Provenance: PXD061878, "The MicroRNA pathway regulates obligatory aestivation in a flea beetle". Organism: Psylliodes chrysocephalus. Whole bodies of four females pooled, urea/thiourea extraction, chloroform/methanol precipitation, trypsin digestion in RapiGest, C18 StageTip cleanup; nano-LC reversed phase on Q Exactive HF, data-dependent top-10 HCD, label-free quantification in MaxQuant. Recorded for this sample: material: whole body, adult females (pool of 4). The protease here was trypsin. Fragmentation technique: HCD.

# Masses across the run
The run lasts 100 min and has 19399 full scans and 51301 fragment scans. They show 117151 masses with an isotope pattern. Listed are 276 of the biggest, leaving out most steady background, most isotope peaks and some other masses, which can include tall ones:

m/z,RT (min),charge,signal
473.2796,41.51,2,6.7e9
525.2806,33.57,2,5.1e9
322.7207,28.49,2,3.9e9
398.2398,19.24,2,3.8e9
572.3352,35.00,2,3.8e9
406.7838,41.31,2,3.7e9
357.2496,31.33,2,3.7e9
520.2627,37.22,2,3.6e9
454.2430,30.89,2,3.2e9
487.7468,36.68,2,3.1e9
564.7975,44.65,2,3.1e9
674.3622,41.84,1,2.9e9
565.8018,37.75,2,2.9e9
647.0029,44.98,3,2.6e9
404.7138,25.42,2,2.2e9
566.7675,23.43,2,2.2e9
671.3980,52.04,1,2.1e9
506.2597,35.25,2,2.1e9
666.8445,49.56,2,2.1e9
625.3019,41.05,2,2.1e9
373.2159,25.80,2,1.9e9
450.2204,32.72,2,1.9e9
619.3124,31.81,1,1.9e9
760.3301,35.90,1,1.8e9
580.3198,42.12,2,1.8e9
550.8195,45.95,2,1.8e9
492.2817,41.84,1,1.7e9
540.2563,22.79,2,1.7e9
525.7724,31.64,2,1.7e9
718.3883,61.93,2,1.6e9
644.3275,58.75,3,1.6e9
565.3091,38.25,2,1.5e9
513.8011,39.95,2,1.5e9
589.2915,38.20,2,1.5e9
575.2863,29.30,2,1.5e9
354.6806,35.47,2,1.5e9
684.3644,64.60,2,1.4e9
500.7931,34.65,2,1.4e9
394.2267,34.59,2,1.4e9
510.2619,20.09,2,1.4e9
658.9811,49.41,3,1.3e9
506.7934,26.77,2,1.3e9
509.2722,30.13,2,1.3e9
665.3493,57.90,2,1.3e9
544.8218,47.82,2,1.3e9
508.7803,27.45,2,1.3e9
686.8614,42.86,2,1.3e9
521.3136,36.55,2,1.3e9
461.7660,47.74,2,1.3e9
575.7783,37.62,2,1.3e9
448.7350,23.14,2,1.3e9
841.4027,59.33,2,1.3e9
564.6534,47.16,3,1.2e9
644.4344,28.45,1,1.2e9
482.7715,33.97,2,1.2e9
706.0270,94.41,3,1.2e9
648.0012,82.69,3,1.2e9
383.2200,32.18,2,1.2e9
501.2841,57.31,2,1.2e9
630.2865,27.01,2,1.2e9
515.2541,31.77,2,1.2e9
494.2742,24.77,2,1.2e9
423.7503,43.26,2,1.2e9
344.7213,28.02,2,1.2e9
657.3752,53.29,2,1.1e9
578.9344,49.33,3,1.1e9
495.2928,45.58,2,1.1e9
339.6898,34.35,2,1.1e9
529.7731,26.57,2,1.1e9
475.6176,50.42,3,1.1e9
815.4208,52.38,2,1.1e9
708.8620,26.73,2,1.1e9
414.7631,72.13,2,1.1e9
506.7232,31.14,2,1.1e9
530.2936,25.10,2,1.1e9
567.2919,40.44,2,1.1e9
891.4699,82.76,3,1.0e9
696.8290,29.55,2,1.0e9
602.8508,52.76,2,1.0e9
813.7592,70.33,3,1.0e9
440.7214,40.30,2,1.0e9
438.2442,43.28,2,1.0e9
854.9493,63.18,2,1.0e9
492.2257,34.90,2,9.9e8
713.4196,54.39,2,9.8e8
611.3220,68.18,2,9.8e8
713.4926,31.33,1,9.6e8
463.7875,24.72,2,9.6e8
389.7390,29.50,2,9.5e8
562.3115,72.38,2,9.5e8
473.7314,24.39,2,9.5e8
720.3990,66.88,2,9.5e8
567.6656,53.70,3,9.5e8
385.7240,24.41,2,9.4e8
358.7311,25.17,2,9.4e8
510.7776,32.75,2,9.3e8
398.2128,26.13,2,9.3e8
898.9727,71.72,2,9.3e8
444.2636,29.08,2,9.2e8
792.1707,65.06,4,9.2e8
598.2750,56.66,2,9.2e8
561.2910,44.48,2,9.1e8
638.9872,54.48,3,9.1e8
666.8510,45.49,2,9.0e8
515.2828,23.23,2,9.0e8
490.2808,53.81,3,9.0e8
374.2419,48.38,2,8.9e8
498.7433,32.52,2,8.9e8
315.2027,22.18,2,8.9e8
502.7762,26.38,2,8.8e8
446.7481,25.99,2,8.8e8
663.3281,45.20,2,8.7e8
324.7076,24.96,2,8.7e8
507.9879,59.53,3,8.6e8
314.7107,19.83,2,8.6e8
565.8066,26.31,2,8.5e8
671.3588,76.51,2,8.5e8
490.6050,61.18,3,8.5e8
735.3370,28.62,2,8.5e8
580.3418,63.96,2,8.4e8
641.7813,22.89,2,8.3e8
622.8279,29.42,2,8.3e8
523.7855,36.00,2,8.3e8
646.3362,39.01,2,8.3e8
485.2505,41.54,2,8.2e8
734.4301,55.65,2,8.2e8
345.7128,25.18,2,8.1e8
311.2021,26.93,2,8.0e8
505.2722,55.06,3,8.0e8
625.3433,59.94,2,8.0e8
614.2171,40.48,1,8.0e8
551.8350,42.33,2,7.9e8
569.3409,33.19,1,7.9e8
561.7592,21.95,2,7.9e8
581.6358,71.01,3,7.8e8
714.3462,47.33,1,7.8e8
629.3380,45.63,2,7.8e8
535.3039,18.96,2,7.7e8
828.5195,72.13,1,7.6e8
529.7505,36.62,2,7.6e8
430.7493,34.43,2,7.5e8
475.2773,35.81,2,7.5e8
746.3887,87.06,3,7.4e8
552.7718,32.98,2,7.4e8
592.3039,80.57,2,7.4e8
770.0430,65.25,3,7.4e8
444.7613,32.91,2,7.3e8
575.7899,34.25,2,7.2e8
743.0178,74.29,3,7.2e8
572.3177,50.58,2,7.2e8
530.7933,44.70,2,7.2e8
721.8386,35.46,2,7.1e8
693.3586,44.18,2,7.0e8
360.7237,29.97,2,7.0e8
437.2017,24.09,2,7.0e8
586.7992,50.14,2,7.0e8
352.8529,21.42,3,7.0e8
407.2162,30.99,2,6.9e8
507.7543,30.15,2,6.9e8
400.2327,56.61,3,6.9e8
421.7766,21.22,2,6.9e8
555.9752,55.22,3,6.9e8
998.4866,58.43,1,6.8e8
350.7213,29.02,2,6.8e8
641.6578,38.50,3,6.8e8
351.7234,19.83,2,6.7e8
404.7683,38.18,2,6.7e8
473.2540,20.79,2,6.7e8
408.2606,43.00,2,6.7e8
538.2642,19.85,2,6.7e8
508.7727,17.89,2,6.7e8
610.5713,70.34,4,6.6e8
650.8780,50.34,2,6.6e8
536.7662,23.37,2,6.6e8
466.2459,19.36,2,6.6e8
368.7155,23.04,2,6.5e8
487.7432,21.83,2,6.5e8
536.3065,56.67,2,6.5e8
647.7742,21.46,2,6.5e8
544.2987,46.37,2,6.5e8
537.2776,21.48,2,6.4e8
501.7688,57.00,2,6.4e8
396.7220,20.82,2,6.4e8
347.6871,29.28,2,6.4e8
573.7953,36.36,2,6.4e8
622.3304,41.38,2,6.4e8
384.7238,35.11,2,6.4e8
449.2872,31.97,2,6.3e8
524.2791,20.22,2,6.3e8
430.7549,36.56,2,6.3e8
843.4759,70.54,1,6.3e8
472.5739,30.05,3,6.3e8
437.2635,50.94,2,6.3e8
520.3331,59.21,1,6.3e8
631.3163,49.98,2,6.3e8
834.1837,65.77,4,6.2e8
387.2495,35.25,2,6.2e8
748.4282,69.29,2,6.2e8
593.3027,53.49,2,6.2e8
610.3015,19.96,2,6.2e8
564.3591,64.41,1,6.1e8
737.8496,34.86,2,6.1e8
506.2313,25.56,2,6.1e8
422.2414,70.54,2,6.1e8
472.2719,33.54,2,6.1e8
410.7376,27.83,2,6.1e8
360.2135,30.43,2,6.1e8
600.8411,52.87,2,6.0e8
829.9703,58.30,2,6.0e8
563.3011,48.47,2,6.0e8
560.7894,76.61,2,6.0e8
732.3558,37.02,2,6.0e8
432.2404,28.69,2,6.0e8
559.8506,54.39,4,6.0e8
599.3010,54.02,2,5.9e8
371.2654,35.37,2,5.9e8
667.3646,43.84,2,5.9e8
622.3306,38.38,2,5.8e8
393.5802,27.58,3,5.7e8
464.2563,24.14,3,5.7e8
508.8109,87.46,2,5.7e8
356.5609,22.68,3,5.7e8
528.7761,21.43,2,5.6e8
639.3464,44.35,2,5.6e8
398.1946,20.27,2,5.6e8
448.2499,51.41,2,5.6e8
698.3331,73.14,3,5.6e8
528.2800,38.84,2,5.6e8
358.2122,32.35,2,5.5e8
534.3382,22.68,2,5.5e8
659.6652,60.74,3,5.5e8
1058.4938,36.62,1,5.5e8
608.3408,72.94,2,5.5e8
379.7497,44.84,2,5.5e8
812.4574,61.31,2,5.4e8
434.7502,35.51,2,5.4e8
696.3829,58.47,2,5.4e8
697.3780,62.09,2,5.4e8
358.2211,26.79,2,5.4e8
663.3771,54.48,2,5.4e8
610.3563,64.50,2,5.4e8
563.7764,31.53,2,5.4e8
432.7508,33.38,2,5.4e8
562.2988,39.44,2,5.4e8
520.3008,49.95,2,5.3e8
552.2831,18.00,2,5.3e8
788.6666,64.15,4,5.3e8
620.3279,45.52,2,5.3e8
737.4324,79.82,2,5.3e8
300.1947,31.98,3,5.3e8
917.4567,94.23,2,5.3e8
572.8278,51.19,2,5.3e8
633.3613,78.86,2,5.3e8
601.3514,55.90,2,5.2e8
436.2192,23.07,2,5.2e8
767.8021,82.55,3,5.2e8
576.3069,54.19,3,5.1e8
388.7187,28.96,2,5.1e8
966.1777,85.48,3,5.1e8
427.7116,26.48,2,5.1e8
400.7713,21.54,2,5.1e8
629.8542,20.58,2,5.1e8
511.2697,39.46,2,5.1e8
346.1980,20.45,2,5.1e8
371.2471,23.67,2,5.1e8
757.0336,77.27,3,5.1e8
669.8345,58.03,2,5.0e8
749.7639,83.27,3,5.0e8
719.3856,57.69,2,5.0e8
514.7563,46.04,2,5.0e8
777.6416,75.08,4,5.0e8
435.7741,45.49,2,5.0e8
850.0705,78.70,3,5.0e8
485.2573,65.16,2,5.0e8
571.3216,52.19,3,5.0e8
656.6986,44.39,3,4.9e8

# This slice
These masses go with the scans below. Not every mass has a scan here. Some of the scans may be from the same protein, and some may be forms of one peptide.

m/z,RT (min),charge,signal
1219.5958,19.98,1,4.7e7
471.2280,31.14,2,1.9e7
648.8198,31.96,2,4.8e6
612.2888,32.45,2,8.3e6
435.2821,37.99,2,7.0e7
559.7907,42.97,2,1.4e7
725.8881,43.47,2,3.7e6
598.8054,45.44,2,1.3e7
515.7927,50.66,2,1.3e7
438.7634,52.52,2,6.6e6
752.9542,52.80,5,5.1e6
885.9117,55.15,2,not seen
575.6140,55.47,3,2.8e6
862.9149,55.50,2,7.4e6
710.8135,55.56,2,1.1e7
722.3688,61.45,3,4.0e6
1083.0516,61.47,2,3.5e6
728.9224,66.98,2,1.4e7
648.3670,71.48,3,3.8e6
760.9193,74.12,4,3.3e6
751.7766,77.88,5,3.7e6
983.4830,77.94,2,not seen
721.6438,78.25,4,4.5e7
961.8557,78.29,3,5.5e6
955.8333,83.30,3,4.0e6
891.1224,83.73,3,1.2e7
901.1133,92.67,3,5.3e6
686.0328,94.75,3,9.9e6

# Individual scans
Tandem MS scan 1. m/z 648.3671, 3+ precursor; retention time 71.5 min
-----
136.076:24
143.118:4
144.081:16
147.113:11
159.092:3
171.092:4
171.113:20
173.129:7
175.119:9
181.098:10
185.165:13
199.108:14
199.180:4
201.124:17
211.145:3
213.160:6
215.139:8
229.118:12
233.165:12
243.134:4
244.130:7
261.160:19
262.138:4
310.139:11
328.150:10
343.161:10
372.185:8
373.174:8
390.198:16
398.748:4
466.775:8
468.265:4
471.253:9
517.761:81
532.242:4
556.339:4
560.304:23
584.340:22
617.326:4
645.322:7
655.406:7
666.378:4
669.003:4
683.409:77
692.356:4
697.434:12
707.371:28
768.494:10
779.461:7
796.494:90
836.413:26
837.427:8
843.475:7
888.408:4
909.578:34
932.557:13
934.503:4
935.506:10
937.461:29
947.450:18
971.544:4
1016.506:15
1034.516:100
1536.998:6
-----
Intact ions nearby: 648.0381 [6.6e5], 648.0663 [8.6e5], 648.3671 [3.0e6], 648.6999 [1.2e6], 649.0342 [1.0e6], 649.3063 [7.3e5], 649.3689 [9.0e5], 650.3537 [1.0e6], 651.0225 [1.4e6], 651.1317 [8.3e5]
Peak assignments: 147.113 y1+; 262.138 y2+; 390.198 y3+; 560.304 y5+; 707.371 y6+; 836.413 y7+; 937.461 y8+; 1034.516 y9+; 517.761 y9++; 244.130 b2+; 471.253 b4+; 584.340 b5+; 683.409 b6+; 796.494 b7+; 398.748 b7++; 909.578 b8+; 372.185 y3-H2O+; 373.174 y3-NH3+; 1016.506 y9-H2O+; 666.378 b6-NH3+; 779.461 b7-NH3+; 768.494 a7+; 143.118 internal-GI-CO; 171.113 internal-GI; 181.098 internal-PT-H2O; 185.165 internal-LV-CO; 199.108 internal-PT; 211.145 internal-IP; 213.160 internal-LV; 310.139 internal-PTE-H2O; 328.150 internal-PTE; 343.161 internal-DNL; 532.242 internal-PTEFG; 645.322 internal-PTEFGI
Interpretation: KDNLLVLIPTEFGIQDK (secure, 99%)
Source protein: DUF8206 domain-containing protein (PSYICH_LOCUS11019, A0A9P0CYN2)

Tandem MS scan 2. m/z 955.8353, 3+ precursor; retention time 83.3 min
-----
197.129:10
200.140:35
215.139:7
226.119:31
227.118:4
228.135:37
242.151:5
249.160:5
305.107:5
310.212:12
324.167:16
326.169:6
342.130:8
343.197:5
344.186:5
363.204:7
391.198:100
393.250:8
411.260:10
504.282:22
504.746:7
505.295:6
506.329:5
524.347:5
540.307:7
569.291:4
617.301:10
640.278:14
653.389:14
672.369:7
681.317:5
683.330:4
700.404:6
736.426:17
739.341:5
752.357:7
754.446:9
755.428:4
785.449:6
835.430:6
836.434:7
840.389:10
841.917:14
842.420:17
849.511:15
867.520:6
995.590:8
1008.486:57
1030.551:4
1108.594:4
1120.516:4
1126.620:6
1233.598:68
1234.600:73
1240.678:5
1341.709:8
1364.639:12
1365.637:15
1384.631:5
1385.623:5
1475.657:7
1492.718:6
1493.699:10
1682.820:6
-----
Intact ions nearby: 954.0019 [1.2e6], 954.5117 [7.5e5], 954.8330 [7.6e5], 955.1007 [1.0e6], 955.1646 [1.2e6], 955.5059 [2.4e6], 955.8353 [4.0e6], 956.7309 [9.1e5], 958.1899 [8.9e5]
Peak assignments: 640.278 y5+; 739.341 y6+; 840.389 y7+; 1008.486 y9+; 504.746 y9++; 1233.598 y11+; 617.301 y11++; 1364.639 y12+; 228.135 b2+; 391.198 b3+; 504.282 b4+; 700.404 b6+; 1240.678 b11-NH3+; 200.140 a2+; 363.204 a3+; 197.129 internal-PV; 215.139 internal-IT; 226.119 internal-PQ; 242.151 internal-IQ; 310.212 internal-IPV; 343.197 internal-TIQ; 411.260 internal-PVIT; 524.347 internal-PVITL; 653.389 internal-PVITLE; 1234.600 y11+ iso1; 1365.637 y12+ iso1
Interpretation: NLYIPVITLETIQMPQPATVC[+57.0215]TTMK as its M+3 isotope (probable, 90%)
Source protein: DUF8206 domain-containing protein (PSYICH_LOCUS11019, A0A9P0CYN2)

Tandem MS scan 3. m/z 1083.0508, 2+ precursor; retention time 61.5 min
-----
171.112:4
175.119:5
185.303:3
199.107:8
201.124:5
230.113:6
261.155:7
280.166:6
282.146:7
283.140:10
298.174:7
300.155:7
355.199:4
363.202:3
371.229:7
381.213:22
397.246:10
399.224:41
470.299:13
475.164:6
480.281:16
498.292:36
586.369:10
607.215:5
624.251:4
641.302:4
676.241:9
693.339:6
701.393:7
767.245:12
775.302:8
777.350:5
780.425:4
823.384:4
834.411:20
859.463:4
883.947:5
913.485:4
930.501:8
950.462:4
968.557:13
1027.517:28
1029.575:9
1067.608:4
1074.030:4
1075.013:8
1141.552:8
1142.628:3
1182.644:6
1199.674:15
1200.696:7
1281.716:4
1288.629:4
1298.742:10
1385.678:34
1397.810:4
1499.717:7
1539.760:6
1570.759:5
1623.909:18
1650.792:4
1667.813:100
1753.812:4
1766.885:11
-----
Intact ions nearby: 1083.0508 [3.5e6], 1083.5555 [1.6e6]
Peak assignments: 175.119 y1+; 586.369 y5+; 701.393 y6+; 1027.517 y9+; 1141.552 y10+; 1288.629 y11+; 1385.678 y12+; 693.339 y12++; 1499.717 y13+; 1570.759 y14+; 1667.813 y15+; 834.411 y15++; 1766.885 y16+; 883.947 y16++; 199.107 b2+; 300.155 b3+; 399.224 b4+; 498.292 b5+; 780.425 b8+; 282.146 b3-H2O+; 381.213 b4-H2O+; 480.281 b5-H2O+; 859.463 b9-H2O+; 171.112 a2+; 371.229 a4+; 470.299 a5+; 201.124 internal-TV; 280.166 internal-PTV-H2O; 283.140 internal-PAN; 298.174 internal-PTV; 397.246 internal-PTVV; 641.302 internal-PANPFN
Interpretation: TPTVVPANPFNPNDDAQVLR (secure, 99%)
Source protein: Annexin (PSYICH_LOCUS1839, A0A9P0G8K2)

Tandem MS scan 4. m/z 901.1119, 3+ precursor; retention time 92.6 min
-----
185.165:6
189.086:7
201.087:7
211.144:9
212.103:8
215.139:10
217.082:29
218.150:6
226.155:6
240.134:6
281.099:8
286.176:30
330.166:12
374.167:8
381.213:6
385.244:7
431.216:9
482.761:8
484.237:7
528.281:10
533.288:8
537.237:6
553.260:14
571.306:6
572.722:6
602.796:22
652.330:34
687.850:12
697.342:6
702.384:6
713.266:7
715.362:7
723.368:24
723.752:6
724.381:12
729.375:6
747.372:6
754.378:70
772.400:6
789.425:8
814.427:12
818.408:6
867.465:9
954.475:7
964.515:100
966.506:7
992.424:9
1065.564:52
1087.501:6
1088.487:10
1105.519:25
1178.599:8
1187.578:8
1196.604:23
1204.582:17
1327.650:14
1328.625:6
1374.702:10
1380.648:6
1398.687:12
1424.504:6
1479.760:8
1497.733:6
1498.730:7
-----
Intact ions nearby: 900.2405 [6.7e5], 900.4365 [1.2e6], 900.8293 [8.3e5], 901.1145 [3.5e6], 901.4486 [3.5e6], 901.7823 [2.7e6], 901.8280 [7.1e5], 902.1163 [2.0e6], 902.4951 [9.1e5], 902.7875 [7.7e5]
Peak assignments: 218.150 y2+; 381.213 y3+; 528.281 y4+; 754.378 y6+; 867.465 y7+; 964.515 y8+; 482.761 y8++; 1065.564 y9+; 533.288 y9++; 1196.604 y10+; 1327.650 y11+; 1398.687 y12+; 1497.733 y13+; 217.082 b2+; 330.166 b3+; 431.216 b4+; 992.424 b9+; 1105.519 b10+; 1204.582 b11+; 1374.702 b13+; 1178.599 y10-H2O+; 1479.760 y13-H2O+; 1087.501 b10-H2O+; 1088.487 b10-NH3+; 189.086 a2+; 211.144 internal-PL; 215.139 internal-LT; 537.237 internal-PEFY; 747.372 internal-PLPEFY; 1498.730 y13+ iso1
Interpretation: SELTGNFENLVVAMMTPLPEFYAK (secure, 99%)
Source protein: Annexin (PSYICH_LOCUS1839, A0A9P0G8K2)

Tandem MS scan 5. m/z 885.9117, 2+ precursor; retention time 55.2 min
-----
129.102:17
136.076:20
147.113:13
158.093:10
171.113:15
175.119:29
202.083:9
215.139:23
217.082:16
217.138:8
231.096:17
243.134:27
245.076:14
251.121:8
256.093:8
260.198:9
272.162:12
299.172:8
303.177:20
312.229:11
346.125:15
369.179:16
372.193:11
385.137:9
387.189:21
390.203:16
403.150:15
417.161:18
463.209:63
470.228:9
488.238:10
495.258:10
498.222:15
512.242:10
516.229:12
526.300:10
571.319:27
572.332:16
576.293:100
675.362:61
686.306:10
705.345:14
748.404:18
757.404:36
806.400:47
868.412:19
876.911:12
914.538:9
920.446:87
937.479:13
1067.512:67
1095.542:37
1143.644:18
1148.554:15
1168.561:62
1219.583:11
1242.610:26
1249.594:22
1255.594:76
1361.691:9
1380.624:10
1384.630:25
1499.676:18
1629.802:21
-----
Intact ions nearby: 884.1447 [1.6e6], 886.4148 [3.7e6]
Peak assignments: 175.119 y1+; 303.177 y2+; 463.209 y3+; 576.293 y4+; 675.362 y5+; 806.400 y6+; 920.446 y7+; 1067.512 y8+; 1168.561 y9+; 1255.594 y10+; 1384.630 y11+; 1499.676 y12+; 171.113 b2+; 272.162 b3+; 387.189 b4+; 516.229 b5+; 158.093 y1-NH3+; 369.179 b4-H2O+; 498.222 b5-H2O+; 686.306 b7-H2O+; 488.238 a5+; 876.911 precursor-H2O++; 217.082 internal-TD; 245.076 internal-DE; 346.125 internal-TDE
Interpretation: LGTDESTFNMVLC[+57.0215]QR (secure, 99%)
Source protein: a variant or close relative of Annexin (PSYICH_LOCUS1839, A0A9P0G8K2)

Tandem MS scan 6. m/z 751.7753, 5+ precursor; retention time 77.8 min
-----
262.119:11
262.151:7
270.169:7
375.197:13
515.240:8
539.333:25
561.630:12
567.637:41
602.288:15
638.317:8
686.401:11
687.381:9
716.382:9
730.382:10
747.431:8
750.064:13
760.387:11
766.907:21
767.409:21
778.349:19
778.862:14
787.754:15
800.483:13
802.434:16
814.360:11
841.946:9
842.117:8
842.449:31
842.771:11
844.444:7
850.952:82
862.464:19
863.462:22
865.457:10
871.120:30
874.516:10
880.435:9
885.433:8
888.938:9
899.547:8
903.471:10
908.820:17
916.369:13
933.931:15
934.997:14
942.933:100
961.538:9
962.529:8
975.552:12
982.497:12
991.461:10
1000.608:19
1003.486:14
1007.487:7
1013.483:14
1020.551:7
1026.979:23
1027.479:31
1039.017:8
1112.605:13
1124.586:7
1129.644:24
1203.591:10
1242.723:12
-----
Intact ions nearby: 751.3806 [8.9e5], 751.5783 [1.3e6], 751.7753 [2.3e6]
Peak assignments: 262.151 y2+; 602.288 y5+; 730.382 y6+; 982.497 y16++; 1124.586 y19++; 750.064 y19+++; 787.754 y20+++; 842.117 y21+++; 871.120 y22+++; 908.820 y23+++; 842.449 y21+++ iso1
Interpretation: QDDINSEN[+0.9840]ILSYIGNLHELHAIC[+57.0215]FLLKPNESR as its M+1 isotope (outside chance, 25%); QDDIN[+0.9840]SENILSYIGNLHELHAIC[+57.0215]FLLKPNESR as its M+1 isotope (outside chance, 25%); QDDINSENILSYIGNLHELHAIC[+57.0215]FLLKPNESR as its M+2 isotope (outside chance, 10%); Q[+0.9840]DDINSENILSYIGNLHELHAIC[+57.0215]FLLKPNESR as its M+1 isotope (outside chance, 10%)
The extra dalton could be deamidation or an isotope peak.
Source protein: DUF8206 domain-containing protein (PSYICH_LOCUS11019, A0A9P0CYN2), if the peptide is right

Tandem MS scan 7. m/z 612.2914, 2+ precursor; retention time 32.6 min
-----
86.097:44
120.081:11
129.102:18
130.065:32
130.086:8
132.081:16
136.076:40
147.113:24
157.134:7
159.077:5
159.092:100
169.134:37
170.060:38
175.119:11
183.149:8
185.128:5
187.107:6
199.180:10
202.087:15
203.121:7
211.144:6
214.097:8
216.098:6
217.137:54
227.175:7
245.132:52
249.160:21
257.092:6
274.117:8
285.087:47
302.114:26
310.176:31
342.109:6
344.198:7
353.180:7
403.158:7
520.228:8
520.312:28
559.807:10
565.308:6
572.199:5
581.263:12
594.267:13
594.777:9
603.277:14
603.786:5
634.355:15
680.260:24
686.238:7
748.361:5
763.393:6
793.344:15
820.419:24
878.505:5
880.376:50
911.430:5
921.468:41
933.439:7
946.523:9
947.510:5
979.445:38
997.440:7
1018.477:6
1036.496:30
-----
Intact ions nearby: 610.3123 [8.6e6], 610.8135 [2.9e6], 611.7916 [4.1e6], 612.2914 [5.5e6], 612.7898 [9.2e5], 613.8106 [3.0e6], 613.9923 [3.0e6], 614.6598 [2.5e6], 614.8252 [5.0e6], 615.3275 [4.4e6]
Peak assignments: 175.119 y1+; 520.228 y4+; 680.260 y5+; 793.344 y6+; 880.376 y7+; 979.445 y8+; 245.132 b2+; 344.198 b3+; 217.137 a2+; 603.277 precursor-H2O++; 86.097 L/I immonium
Interpretation: LMVSLC[+57.0215]NAC[+57.0215]R (probable, 95%)
Source protein: a variant or close relative of Annexin (PSYICH_LOCUS1839, A0A9P0G8K2)
Probably mixed in: WDTGENPIYK (2+), giving 147.113 y1+; 302.114 b2+; 310.176 y2+; 403.158 b3+; 520.312 y4+; 634.355 y5+; 763.393 y6+; 820.419 y7+; 921.468 y8+; 1036.496 y9+

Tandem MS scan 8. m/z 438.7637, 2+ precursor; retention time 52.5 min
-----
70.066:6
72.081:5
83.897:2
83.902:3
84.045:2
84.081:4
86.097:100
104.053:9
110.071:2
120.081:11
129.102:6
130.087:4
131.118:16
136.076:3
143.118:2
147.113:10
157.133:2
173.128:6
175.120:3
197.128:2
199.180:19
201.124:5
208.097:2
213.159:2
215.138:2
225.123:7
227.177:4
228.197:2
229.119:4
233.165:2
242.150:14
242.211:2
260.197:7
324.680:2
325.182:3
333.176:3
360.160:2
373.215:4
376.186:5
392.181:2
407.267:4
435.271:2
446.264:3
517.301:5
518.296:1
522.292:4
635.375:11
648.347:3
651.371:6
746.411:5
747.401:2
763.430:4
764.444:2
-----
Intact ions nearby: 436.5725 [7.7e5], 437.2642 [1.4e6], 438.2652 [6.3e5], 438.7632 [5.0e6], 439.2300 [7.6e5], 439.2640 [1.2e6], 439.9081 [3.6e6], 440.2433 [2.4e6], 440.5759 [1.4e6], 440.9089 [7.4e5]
Peak assignments: 147.113 y1+; 260.197 y2+; 635.375 y5+; 763.430 y6+; 242.150 b2+; 129.102 y1-H2O+; 130.087 y1-NH3+; 746.411 y6-NH3+; 373.215 y6-H2O++; 225.123 b2-NH3+; 199.180 internal-LI-CO; 227.177 internal-LI; 376.186 internal-DFL; 84.045 Q-NH3 immonium; 84.081 K-NH3 immonium; 86.097 L/I immonium; 120.081 F immonium
Interpretation: LQDFLIK (probable, 85%)
Source protein: Uncharacterized protein (PSYICH_LOCUS2865, A0A9P0G882)

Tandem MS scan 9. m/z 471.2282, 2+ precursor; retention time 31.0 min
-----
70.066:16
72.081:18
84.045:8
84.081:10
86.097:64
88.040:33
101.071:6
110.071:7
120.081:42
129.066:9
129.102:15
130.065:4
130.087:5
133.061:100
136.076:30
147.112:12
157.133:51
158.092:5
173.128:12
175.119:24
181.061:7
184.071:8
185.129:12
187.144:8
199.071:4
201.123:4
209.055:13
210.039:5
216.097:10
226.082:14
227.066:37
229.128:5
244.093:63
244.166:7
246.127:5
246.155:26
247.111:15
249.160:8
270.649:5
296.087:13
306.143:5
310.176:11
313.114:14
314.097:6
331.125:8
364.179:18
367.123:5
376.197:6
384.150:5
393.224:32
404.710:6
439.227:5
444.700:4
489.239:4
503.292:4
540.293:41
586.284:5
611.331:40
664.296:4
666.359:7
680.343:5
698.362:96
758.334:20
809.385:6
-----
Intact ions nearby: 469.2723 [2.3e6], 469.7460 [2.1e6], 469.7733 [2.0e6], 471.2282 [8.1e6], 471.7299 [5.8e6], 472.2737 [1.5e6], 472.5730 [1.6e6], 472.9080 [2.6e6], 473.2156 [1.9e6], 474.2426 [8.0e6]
Peak assignments: 175.119 y1+; 246.155 y2+; 393.224 y3+; 540.293 y4+; 270.649 y4++; 611.331 y5+; 698.362 y6+; 244.093 b2+; 331.125 b3+; 158.092 y1-NH3+; 229.128 y2-NH3+; 376.197 y3-NH3+; 404.710 y7-H2O++; 226.082 b2-H2O+; 227.066 b2-NH3+; 313.114 b3-H2O+; 314.097 b3-NH3+; 384.150 b4-H2O+; 88.040 a1+; 216.097 a2+; 306.143 internal-SAF; 84.045 Q-NH3 immonium; 101.071 Q immonium; 120.081 F immonium
Interpretation: DQSAFFAR (secure, 99%)
Source protein: Annexin (PSYICH_LOCUS1839, A0A9P0G8K2)

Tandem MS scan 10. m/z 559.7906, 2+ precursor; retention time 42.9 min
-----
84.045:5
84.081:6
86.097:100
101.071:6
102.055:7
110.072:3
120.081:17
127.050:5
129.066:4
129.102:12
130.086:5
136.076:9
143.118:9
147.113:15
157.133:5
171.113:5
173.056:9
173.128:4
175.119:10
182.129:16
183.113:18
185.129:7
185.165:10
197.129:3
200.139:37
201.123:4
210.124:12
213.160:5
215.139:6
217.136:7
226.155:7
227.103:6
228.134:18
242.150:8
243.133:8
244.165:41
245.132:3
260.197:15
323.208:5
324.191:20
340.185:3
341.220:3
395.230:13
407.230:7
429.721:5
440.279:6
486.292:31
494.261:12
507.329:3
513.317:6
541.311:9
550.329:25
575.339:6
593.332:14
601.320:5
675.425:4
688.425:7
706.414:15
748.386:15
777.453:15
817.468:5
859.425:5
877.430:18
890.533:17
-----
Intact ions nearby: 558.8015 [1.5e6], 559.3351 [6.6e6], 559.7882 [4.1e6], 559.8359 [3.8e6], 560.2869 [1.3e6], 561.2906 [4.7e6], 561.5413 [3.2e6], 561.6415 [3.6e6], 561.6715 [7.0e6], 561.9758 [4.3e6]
Peak assignments: 147.113 y1+; 260.197 y2+; 486.292 y4+; 601.320 y5+; 748.386 y6+; 877.430 y7+; 129.066 b2+; 242.150 b3+; 129.102 y1-H2O+; 130.086 y1-NH3+; 859.425 y7-H2O+; 101.071 a2+; 340.185 internal-PEI; 84.045 E-H2O immonium; 84.081 K-NH3 immonium; 86.097 L/I immonium; 102.055 E immonium; 120.081 F immonium
Interpretation: AGIEFDPEIK (secure, 99%)
Source protein: DUF8206 domain-containing protein (PSYICH_LOCUS11019, A0A9P0CYN2)
Probably mixed in: QVLALVSYPK (2+), giving 228.134 b2+; 244.165 y2+; 341.220 b3+; 407.230 y3+; 494.261 y4+; 593.332 y5+; 706.414 y6+; 777.453 y7+; 890.533 y8+

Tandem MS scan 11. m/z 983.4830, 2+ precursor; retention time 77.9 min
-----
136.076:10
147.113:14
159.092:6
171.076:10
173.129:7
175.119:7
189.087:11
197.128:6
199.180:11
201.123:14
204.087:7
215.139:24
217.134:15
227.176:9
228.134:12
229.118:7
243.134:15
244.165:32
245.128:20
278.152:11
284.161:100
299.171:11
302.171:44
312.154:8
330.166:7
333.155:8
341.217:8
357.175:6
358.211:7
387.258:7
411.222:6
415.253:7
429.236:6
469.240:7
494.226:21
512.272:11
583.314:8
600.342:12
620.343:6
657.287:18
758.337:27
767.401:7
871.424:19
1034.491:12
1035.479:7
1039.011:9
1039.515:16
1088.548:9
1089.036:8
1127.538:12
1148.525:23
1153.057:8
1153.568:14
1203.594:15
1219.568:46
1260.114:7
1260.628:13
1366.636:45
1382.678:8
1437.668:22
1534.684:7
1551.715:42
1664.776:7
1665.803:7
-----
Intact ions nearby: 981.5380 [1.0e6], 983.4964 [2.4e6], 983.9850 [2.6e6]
Peak assignments: 147.113 y1+; 278.152 y2+; 494.226 y4+; 657.287 y5+; 758.337 y6+; 871.424 y7+; 1034.491 y8+; 1148.525 y9+; 1219.568 y10+; 1366.636 y11+; 1437.668 y12+; 1551.715 y13+; 1664.776 y14+; 189.087 b2+; 302.171 b3+; 415.253 b4+; 600.342 b6+; 1534.684 y13-NH3+; 171.076 b2-H2O+; 284.161 b3-H2O+; 512.272 b5-NH3+; 583.314 b6-NH3+; 387.258 a4+; 197.128 internal-TL-H2O; 199.180 internal-LI-CO; 215.139 internal-TL; 227.176 internal-LI; 228.134 internal-IN; 299.171 internal-INA; 333.155 internal-NAF; 341.217 internal-LIN; 136.076 Y immonium
Interpretation: STLINAFANYLTYSEMK (secure, 99%)
Source protein: DUF8206 domain-containing protein (PSYICH_LOCUS11019, A0A9P0CYN2)

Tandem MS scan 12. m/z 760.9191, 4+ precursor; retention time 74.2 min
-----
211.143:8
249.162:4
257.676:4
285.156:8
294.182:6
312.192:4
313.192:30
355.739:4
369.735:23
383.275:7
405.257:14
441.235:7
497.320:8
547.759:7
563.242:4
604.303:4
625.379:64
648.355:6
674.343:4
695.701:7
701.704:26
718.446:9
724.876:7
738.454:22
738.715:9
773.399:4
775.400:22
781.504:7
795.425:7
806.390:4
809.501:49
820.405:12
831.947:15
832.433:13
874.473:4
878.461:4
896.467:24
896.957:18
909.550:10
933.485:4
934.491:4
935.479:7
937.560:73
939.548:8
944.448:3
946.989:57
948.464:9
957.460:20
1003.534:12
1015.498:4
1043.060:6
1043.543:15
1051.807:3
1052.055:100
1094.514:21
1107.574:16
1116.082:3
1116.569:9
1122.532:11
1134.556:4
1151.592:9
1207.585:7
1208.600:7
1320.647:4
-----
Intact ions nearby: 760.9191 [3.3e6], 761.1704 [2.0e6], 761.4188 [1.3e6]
Peak assignments: 820.405 y7+; 957.460 y8+; 1094.514 y9+; 547.759 y9++; 1207.585 y10+; 604.303 y10++; 724.876 y12++; 775.400 y13++; 831.947 y14++; 896.467 y15++; 946.989 y16++; 1003.534 y17++; 1052.055 y18++; 701.704 y18+++; 1116.082 y19++; 1151.592 y20++; 383.275 b3+; 497.320 b4+; 249.162 b4++; 625.379 b5+; 313.192 b5++; 738.454 b6+; 369.735 b6++; 809.501 b7+; 405.257 b7++; 937.560 b8+; 1043.060 y18-H2O++; 1043.543 y18-NH3++; 1107.574 y19-NH3++; 781.504 a7+; 211.143 internal-PL; 294.182 internal-PLT-H2O; 312.192 internal-PLT; 441.235 internal-PLTE
Interpretation: RIINQLAQPLTEITQLIHHNMSALER as its M+1 isotope (secure, 99%)
Source protein: DUF8206 domain-containing protein (PSYICH_LOCUS11019, A0A9P0CYN2)

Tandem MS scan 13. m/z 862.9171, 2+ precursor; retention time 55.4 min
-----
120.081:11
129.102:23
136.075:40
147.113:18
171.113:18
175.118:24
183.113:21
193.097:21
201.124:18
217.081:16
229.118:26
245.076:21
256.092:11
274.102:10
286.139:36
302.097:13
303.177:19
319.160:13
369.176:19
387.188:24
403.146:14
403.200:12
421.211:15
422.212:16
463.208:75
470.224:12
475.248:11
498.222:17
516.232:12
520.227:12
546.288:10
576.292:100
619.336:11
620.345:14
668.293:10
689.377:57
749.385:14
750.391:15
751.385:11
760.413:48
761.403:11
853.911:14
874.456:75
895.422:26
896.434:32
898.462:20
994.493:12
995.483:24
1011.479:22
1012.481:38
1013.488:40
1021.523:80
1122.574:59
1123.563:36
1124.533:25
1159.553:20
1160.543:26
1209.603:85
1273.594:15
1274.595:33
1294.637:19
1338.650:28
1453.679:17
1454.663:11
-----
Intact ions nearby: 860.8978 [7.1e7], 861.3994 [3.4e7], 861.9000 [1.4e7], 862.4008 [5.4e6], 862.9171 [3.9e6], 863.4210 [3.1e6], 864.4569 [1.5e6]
Peak assignments: 175.118 y1+; 303.177 y2+; 463.208 y3+; 576.292 y4+; 689.377 y5+; 760.413 y6+; 874.456 y7+; 1021.523 y8+; 1122.574 y9+; 1209.603 y10+; 1338.650 y11+; 1453.679 y12+; 171.113 b2+; 387.188 b4+; 516.232 b5+; 369.176 b4-H2O+; 498.222 b5-H2O+; 853.911 precursor-H2O++; 217.081 internal-TD; 245.076 internal-DE; 256.092 internal-GTD-H2O; 274.102 internal-GTD; 403.146 internal-GTDE; 120.081 F immonium
Interpretation: LGTDESTFNAILC[+57.0215]QR (secure, 99%)
Source protein: Annexin (PSYICH_LOCUS1839, A0A9P0G8K2)

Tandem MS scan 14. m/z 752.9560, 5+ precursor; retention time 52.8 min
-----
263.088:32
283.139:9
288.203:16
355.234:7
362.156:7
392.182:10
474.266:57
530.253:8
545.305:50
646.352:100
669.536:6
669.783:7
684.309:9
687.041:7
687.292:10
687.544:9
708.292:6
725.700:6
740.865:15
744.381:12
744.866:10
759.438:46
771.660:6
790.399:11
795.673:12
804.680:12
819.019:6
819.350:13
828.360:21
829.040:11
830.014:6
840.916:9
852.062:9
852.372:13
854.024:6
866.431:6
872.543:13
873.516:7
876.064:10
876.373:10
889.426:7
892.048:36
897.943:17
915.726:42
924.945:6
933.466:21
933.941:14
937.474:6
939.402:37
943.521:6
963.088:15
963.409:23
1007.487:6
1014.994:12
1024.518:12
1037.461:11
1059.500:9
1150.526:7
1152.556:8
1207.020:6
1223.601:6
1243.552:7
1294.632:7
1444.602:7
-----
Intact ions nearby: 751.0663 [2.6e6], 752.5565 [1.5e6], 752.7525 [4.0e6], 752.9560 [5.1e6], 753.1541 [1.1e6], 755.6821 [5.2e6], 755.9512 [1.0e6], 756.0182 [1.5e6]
Peak assignments: 288.203 y2+; 474.266 y4+; 545.305 y5+; 646.352 y6+; 759.438 y7+; 263.088 b2+; 362.156 b3+; 830.014 b22+++; 892.048 b24+++; 915.726 b25+++; 939.402 b26+++; 963.088 b27+++; 876.373 b8-H2O+; 963.409 b17-H2O++
Interpretation: MMVSLC[+57.0215]TANRDESMTTDHHAAQADAAALLTAGELR as its M+2 isotope (probable, 85%)
Source protein: Annexin (PSYICH_LOCUS1839, A0A9P0G8K2)

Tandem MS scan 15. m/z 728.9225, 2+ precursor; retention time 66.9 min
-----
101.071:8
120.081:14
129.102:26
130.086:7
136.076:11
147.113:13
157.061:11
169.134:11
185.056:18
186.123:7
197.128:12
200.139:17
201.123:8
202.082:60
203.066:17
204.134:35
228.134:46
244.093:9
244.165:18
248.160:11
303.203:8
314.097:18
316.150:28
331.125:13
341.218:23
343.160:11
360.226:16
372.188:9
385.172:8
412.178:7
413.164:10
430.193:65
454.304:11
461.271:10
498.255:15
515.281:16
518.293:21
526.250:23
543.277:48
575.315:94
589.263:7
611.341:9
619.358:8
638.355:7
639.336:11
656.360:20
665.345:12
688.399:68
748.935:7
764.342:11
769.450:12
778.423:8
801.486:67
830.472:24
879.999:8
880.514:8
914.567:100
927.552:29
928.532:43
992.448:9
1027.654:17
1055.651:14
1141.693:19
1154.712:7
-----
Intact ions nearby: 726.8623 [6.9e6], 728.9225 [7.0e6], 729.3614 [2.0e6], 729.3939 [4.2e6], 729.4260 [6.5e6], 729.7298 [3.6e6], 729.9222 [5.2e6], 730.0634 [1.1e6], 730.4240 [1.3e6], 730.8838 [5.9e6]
Peak assignments: 147.113 y1+; 204.134 y2+; 303.203 y3+; 360.226 y4+; 461.271 y5+; 518.293 y6+; 575.315 y7+; 688.399 y8+; 801.486 y9+; 914.567 y10+; 1027.654 y11+; 1141.693 y12+; 203.066 b2+; 316.150 b3+; 430.193 b4+; 543.277 b5+; 656.360 b6+; 769.450 b7+; 129.102 y1-H2O+; 130.086 y1-NH3+; 186.123 y2-H2O+; 185.056 b2-H2O+; 412.178 b4-H2O+; 413.164 b4-NH3+; 526.250 b5-NH3+; 638.355 b6-H2O+; 639.336 b6-NH3+; 515.281 a5+; 200.139 internal-IN-CO; 228.134 internal-IN; 341.218 internal-INI; 343.160 internal-DIN; 454.304 internal-INIL
Interpretation: SDINILLLGGTGVGK (secure, 99%)
Source protein: DUF8206 domain-containing protein (PSYICH_LOCUS11019, A0A9P0CYN2)
Probably mixed in: SNEPVYNDLVKPLVQEITK (3+), giving 202.082 b2+; 248.160 y2+; 331.125 b3+; 927.552 y8+; 1055.651 y9+; 1154.712 y10+

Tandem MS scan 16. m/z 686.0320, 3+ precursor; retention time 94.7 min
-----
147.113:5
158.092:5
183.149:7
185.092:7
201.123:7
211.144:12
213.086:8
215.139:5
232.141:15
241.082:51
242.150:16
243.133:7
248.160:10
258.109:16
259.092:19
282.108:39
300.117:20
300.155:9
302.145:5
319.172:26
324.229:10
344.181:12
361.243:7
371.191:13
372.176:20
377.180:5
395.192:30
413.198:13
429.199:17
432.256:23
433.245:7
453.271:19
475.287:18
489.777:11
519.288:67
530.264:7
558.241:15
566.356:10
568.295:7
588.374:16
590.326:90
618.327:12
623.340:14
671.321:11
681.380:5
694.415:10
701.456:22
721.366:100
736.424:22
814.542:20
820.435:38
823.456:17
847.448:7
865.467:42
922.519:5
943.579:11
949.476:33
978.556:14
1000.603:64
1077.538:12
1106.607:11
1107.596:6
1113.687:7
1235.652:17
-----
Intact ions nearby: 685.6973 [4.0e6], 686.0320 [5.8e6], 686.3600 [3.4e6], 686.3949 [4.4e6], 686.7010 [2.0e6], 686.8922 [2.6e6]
Peak assignments: none made
Interpretation: no confident match

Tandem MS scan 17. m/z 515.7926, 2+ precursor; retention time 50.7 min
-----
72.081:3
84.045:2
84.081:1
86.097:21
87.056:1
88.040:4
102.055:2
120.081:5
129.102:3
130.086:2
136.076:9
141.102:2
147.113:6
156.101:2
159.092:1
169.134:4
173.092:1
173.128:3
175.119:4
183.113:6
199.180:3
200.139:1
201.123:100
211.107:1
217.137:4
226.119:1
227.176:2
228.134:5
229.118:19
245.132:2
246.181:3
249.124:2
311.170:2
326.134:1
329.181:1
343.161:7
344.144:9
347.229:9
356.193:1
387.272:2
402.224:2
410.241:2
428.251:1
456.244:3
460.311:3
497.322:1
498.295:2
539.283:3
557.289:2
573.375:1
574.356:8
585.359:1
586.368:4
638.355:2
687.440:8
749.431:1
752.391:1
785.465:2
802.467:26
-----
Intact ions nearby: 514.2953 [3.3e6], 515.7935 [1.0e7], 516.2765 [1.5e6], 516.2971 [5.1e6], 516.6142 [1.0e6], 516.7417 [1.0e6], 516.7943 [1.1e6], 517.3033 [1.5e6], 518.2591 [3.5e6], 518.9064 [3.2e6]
Peak assignments: 147.113 y1+; 246.181 y2+; 347.229 y3+; 460.311 y4+; 574.356 y5+; 687.440 y6+; 802.467 y7+; 229.118 b2+; 344.144 b3+; 129.102 y1-H2O+; 130.086 y1-NH3+; 211.107 b2-H2O+; 326.134 b3-H2O+; 88.040 a1+; 201.123 a2+; 200.139 internal-IN-CO; 228.134 internal-IN; 311.170 internal-NIT-H2O; 329.181 internal-NIT; 343.161 internal-DIN; 428.251 internal-NITV; 456.244 internal-LDIN; 72.081 V immonium; 84.081 K-NH3 immonium; 86.097 L/I immonium; 87.056 N immonium
Interpretation: DLDINITVK (secure, 99%)
Source protein: DUF8206 domain-containing protein (PSYICH_LOCUS11019, A0A9P0CYN2)

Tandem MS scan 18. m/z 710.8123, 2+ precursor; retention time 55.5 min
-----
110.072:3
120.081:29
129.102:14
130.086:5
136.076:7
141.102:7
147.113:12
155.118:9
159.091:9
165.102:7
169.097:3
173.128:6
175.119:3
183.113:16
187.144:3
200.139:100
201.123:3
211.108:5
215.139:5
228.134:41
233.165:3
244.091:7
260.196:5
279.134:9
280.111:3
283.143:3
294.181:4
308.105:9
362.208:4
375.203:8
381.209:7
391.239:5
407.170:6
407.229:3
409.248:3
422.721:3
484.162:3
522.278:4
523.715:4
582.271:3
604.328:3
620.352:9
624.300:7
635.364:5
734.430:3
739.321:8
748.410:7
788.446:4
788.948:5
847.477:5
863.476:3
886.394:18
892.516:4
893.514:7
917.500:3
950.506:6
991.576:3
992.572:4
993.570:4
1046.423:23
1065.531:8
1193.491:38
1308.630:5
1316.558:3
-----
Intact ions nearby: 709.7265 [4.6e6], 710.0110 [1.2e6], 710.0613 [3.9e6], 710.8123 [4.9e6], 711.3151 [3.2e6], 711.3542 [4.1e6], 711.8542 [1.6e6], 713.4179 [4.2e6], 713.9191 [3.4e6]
Peak assignments: 147.113 y1+; 294.181 y2+; 381.209 y3+; 624.300 y5+; 739.321 y6+; 886.394 y7+; 1046.423 y8+; 523.715 y8++; 1193.491 y9+; 228.134 b2+; 375.203 b3+; 129.102 y1-H2O+; 130.086 y1-NH3+; 211.108 b2-NH3+; 200.139 a2+; 244.091 internal-NE; 280.111 internal-FC[+57.0215]-CO; 308.105 internal-FC[+57.0215]; 120.081 F immonium
Interpretation: NIFC[+57.0215]FDNESFK (secure, 99%)
Source protein: DUF8206 domain-containing protein (PSYICH_LOCUS11019, A0A9P0CYN2)
Probably mixed in: INEDSEVLMMIK (2+), giving 260.196 y2+; 391.239 y3+; 522.278 y4+; 635.364 y5+; 734.430 y6+; 863.476 y7+; 950.506 y8+; 1065.531 y9+

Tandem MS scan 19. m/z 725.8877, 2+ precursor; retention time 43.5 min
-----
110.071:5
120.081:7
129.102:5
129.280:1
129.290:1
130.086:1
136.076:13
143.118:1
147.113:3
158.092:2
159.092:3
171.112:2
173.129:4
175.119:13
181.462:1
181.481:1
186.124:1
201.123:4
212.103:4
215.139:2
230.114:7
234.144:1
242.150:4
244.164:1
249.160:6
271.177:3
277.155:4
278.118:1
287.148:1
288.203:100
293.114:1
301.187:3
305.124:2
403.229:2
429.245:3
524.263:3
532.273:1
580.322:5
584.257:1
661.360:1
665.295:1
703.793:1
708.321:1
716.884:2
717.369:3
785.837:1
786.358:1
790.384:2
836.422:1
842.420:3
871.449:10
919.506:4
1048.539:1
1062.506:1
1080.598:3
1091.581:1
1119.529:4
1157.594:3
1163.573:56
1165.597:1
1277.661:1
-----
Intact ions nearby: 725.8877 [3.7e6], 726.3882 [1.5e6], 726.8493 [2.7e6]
Peak assignments: 175.119 y1+; 288.203 y2+; 403.229 y3+; 532.273 y4+; 871.449 y7+; 277.155 b2+; 580.322 b4+; 919.506 b7+; 1048.539 b8+; 1163.573 b9+; 158.092 y1-NH3+; 271.177 y2-NH3+; 1157.594 y9-NH3+; 249.160 a2+; 716.884 precursor-H2O++; 717.369 precursor-NH3++; 584.257 internal-PLEED; 120.081 F immonium; 136.076 Y immonium
Interpretation: LYFRPLEEDLR (secure, 99%)
Source protein: Annexin (PSYICH_LOCUS1839, A0A9P0G8K2)

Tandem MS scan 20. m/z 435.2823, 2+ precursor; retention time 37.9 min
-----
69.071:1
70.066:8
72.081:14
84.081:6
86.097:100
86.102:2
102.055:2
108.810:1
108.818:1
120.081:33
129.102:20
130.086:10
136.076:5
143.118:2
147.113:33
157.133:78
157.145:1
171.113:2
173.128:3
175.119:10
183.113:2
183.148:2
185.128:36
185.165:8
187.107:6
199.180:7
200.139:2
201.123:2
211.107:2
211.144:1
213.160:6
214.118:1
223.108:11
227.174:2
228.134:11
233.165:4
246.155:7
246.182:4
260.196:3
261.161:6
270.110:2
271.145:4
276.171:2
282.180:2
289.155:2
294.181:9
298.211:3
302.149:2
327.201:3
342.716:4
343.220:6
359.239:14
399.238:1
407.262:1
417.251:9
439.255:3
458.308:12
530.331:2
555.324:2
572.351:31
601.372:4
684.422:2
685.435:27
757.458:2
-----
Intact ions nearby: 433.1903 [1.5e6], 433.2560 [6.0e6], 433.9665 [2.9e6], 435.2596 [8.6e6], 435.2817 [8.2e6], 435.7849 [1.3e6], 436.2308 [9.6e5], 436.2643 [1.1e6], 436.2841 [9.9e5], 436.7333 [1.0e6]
Peak assignments: 175.119 y1+; 246.155 y2+; 359.239 y3+; 458.308 y4+; 572.351 y5+; 685.435 y6+; 343.220 y6++; 185.128 b2+; 298.211 b3+; 555.324 y5-NH3+; 157.133 a2+; 185.165 internal-VL-CO; 199.180 internal-II-CO; 200.139 internal-IN-CO; 213.160 internal-VL; 214.118 internal-NV; 227.174 internal-II; 228.134 internal-IN; 327.201 internal-INV; 72.081 V immonium; 86.097 L/I immonium
Interpretation: AIINVLAR (secure, 99%)
Source protein: Annexin (PSYICH_LOCUS1839, A0A9P0G8K2)

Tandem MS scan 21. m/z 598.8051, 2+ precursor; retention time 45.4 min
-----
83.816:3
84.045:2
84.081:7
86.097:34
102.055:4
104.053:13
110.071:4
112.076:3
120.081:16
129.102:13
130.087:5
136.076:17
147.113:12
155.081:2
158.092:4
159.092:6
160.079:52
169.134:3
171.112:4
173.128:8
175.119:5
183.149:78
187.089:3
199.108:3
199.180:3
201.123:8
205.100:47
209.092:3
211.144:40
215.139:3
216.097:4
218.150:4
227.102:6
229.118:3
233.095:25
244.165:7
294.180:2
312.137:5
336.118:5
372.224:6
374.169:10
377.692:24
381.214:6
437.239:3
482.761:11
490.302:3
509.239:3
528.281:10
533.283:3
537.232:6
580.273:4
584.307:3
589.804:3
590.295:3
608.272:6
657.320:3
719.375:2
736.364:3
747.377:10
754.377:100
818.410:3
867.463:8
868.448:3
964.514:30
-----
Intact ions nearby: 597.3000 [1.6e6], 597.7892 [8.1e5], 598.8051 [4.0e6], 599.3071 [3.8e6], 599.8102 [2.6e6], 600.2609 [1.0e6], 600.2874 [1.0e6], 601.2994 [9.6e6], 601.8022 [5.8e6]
Against scan 4, the neutral mass is about 1504.72 Da lighter. The peaks in common include scan 4's y2+, y3+, y4+, y6+, y7+, y8+, y8++ and y9++.
Peak assignments: 147.113 y1+; 218.150 y2+; 381.214 y3+; 528.281 y4+; 657.320 y5+; 754.377 y6+; 377.692 y6++; 867.463 y7+; 964.514 y8+; 482.761 y8++; 533.283 y9++; 233.095 b2+; 129.102 y1-H2O+; 130.087 y1-NH3+; 201.123 y2-NH3+; 736.364 y6-H2O+; 312.137 b3-H2O+; 205.100 a2+; 589.804 precursor-H2O++; 590.295 precursor-NH3++; 171.112 internal-TP-CO; 183.149 internal-PL-CO; 199.108 internal-TP; 209.092 internal-PE-H2O; 211.144 internal-PL; 227.102 internal-PE; 374.169 internal-PEF; 437.239 internal-PLPE; 537.232 internal-PEFY; 584.307 internal-PLPEF; 608.272 internal-PEFYA; 84.045 E-H2O immonium; 84.081 K-NH3 immonium; 86.097 L/I immonium; 102.055 E immonium; 104.053 M immonium; 120.081 F immonium; 136.076 Y immonium
Interpretation: MTPLPEFYAK (secure, 99%)
Source protein: Annexin (PSYICH_LOCUS1839, A0A9P0G8K2)

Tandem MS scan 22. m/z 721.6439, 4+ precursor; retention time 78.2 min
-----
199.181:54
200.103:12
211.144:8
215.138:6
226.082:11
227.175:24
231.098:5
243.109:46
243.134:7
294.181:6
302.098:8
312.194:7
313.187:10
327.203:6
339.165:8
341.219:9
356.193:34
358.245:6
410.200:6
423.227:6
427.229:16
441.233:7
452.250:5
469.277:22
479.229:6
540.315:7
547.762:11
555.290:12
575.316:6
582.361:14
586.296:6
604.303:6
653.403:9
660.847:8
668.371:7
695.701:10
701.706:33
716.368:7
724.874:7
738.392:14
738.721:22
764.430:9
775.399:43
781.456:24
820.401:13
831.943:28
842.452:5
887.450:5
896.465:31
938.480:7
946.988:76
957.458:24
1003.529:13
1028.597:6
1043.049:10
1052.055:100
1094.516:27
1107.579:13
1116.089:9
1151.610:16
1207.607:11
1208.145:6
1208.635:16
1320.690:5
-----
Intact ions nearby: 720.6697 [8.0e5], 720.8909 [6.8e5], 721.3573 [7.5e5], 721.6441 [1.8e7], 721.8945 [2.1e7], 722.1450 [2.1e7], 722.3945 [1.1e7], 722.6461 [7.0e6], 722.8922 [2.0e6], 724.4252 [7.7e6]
Peak assignments: 575.316 y5+; 820.401 y7+; 957.458 y8+; 479.229 y8++; 1094.516 y9+; 547.762 y9++; 1207.607 y10+; 604.303 y10++; 1320.690 y11+; 660.847 y11++; 724.874 y12++; 775.399 y13++; 831.943 y14++; 896.465 y15++; 946.988 y16++; 1003.529 y17++; 1052.055 y18++; 701.706 y18+++; 1116.089 y19++; 1151.610 y20++; 1208.145 y21++; 227.175 b2+; 341.219 b3+; 469.277 b4+; 582.361 b5+; 653.403 b6+; 781.456 b7+; 716.368 y12-NH3++; 887.450 y15-H2O++; 938.480 y16-NH3++; 1043.049 y18-H2O++; 1107.579 y19-NH3++; 452.250 b4-NH3+; 764.430 b7-NH3+; 199.181 a2+; 200.103 internal-AQ; 211.144 internal-PL; 215.138 internal-LT; 231.098 internal-TE; 243.109 internal-NQ; 243.134 internal-EI; 294.181 internal-PLT-H2O; 312.194 internal-PLT; 313.187 internal-QLA; 356.193 internal-INQ; 427.229 internal-NQLA; 441.233 internal-PLTE
Interpretation: IINQLAQPLTEITQLIHHNMSALER (secure, 99%)
Source protein: DUF8206 domain-containing protein (PSYICH_LOCUS11019, A0A9P0CYN2)

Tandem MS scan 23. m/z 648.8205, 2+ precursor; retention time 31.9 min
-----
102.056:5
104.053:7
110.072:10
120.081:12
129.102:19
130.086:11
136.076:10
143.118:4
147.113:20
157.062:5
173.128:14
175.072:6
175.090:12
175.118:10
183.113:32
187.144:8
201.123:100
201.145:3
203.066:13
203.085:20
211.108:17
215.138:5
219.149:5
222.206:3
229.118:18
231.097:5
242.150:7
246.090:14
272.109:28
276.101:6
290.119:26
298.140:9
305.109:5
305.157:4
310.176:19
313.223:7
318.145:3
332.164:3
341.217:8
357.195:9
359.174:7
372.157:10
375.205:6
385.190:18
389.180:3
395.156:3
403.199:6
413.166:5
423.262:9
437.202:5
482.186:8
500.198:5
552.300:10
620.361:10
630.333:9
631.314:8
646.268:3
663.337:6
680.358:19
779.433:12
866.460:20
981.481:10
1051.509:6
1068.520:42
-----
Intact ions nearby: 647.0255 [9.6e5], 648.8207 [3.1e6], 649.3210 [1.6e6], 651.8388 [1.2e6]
Peak assignments: 147.113 y1+; 310.176 y2+; 423.262 y3+; 552.300 y4+; 680.358 y5+; 779.433 y6+; 866.460 y7+; 981.481 y8+; 1068.520 y9+; 229.118 b2+; 129.102 y1-H2O+; 130.086 y1-NH3+; 663.337 y5-NH3+; 1051.509 y9-NH3+; 211.108 b2-H2O+; 298.140 b3-H2O+; 413.166 b4-H2O+; 500.198 b5-H2O+; 102.056 a1+; 201.123 a2+; 175.072 internal-SD-CO; 203.066 internal-SD; 136.076 Y immonium
Interpretation: EVSDSVQELYK (secure, 99%)
Source protein: DUF8206 domain-containing protein (PSYICH_LOCUS11019, A0A9P0CYN2)

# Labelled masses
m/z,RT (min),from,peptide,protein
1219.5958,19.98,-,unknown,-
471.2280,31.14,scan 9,DQSAFFAR,Annexin (A0A9P0G8K2)
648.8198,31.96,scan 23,EVSDSVQELYK,DUF8206 domain-containing protein (A0A9P0CYN2)
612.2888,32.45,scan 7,LMVSLC[+57.0215]NAC[+57.0215]R,a variant or close relative of Annexin (A0A9P0G8K2)
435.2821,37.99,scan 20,AIINVLAR,Annexin (A0A9P0G8K2)
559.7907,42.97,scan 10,AGIEFDPEIK,DUF8206 domain-containing protein (A0A9P0CYN2)
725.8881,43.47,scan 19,LYFRPLEEDLR,Annexin (A0A9P0G8K2)
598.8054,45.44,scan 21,MTPLPEFYAK,Annexin (A0A9P0G8K2)
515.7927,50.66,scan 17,DLDINITVK,DUF8206 domain-containing protein (A0A9P0CYN2)
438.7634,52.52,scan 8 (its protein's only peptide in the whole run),LQDFLIK,Uncharacterized protein (A0A9P0G882) (rests on one peptide)
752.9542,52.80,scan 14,MMVSLC[+57.0215]TANRDESMTTDHHAAQADAAALLTAGELR as its M+2 isotope,Annexin (A0A9P0G8K2)
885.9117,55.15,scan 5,LGTDESTFNMVLC[+57.0215]QR,a variant or close relative of Annexin (A0A9P0G8K2)
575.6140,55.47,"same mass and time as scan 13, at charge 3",LGTDESTFNAILC[+57.0215]QR,Annexin (A0A9P0G8K2)
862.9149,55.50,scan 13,LGTDESTFNAILC[+57.0215]QR,Annexin (A0A9P0G8K2)
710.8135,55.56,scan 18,NIFC[+57.0215]FDNESFK,DUF8206 domain-containing protein (A0A9P0CYN2)
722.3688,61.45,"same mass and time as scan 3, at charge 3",TPTVVPANPFNPNDDAQVLR,Annexin (A0A9P0G8K2)
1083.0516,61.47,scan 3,TPTVVPANPFNPNDDAQVLR,Annexin (A0A9P0G8K2)
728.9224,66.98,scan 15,SDINILLLGGTGVGK,DUF8206 domain-containing protein (A0A9P0CYN2)
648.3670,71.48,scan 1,KDNLLVLIPTEFGIQDK,DUF8206 domain-containing protein (A0A9P0CYN2)
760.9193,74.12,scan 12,RIINQLAQPLTEITQLIHHNMSALER as its M+1 isotope,DUF8206 domain-containing protein (A0A9P0CYN2)
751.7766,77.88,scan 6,QDDINSEN[+0.9840]ILSYIGNLHELHAIC[+57.0215]FLLKPNESR as its M+1 isotope (only a guess),"DUF8206 domain-containing protein (A0A9P0CYN2), if the peptide is right"
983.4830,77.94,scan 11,STLINAFANYLTYSEMK,DUF8206 domain-containing protein (A0A9P0CYN2)
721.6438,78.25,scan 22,IINQLAQPLTEITQLIHHNMSALER,DUF8206 domain-containing protein (A0A9P0CYN2)
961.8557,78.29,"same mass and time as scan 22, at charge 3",IINQLAQPLTEITQLIHHNMSALER,DUF8206 domain-containing protein (A0A9P0CYN2)
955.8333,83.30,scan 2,NLYIPVITLETIQMPQPATVC[+57.0215]TTMK as its M+3 isotope,DUF8206 domain-containing protein (A0A9P0CYN2)
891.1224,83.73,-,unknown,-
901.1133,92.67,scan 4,SELTGNFENLVVAMMTPLPEFYAK,Annexin (A0A9P0G8K2)
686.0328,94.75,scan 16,unknown,-

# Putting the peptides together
- Scans 1, 2, 10, 11, 12, 15, 17, 18, 22 and 23: 10 peptides of DUF8206 domain-containing protein (PSYICH_LOCUS11019, A0A9P0CYN2). These scans cover residues 29-60, 64-80, 235-245, 252-261, 307-332, 350-374, 571-581 and 761-769 of its 916 residues. Scan 6 may belong here too.
- Scans 3, 4, 5, 7, 9, 13, 14, 19, 20 and 21: 10 peptides of Annexin (PSYICH_LOCUS1839, A0A9P0G8K2) or of its close relatives.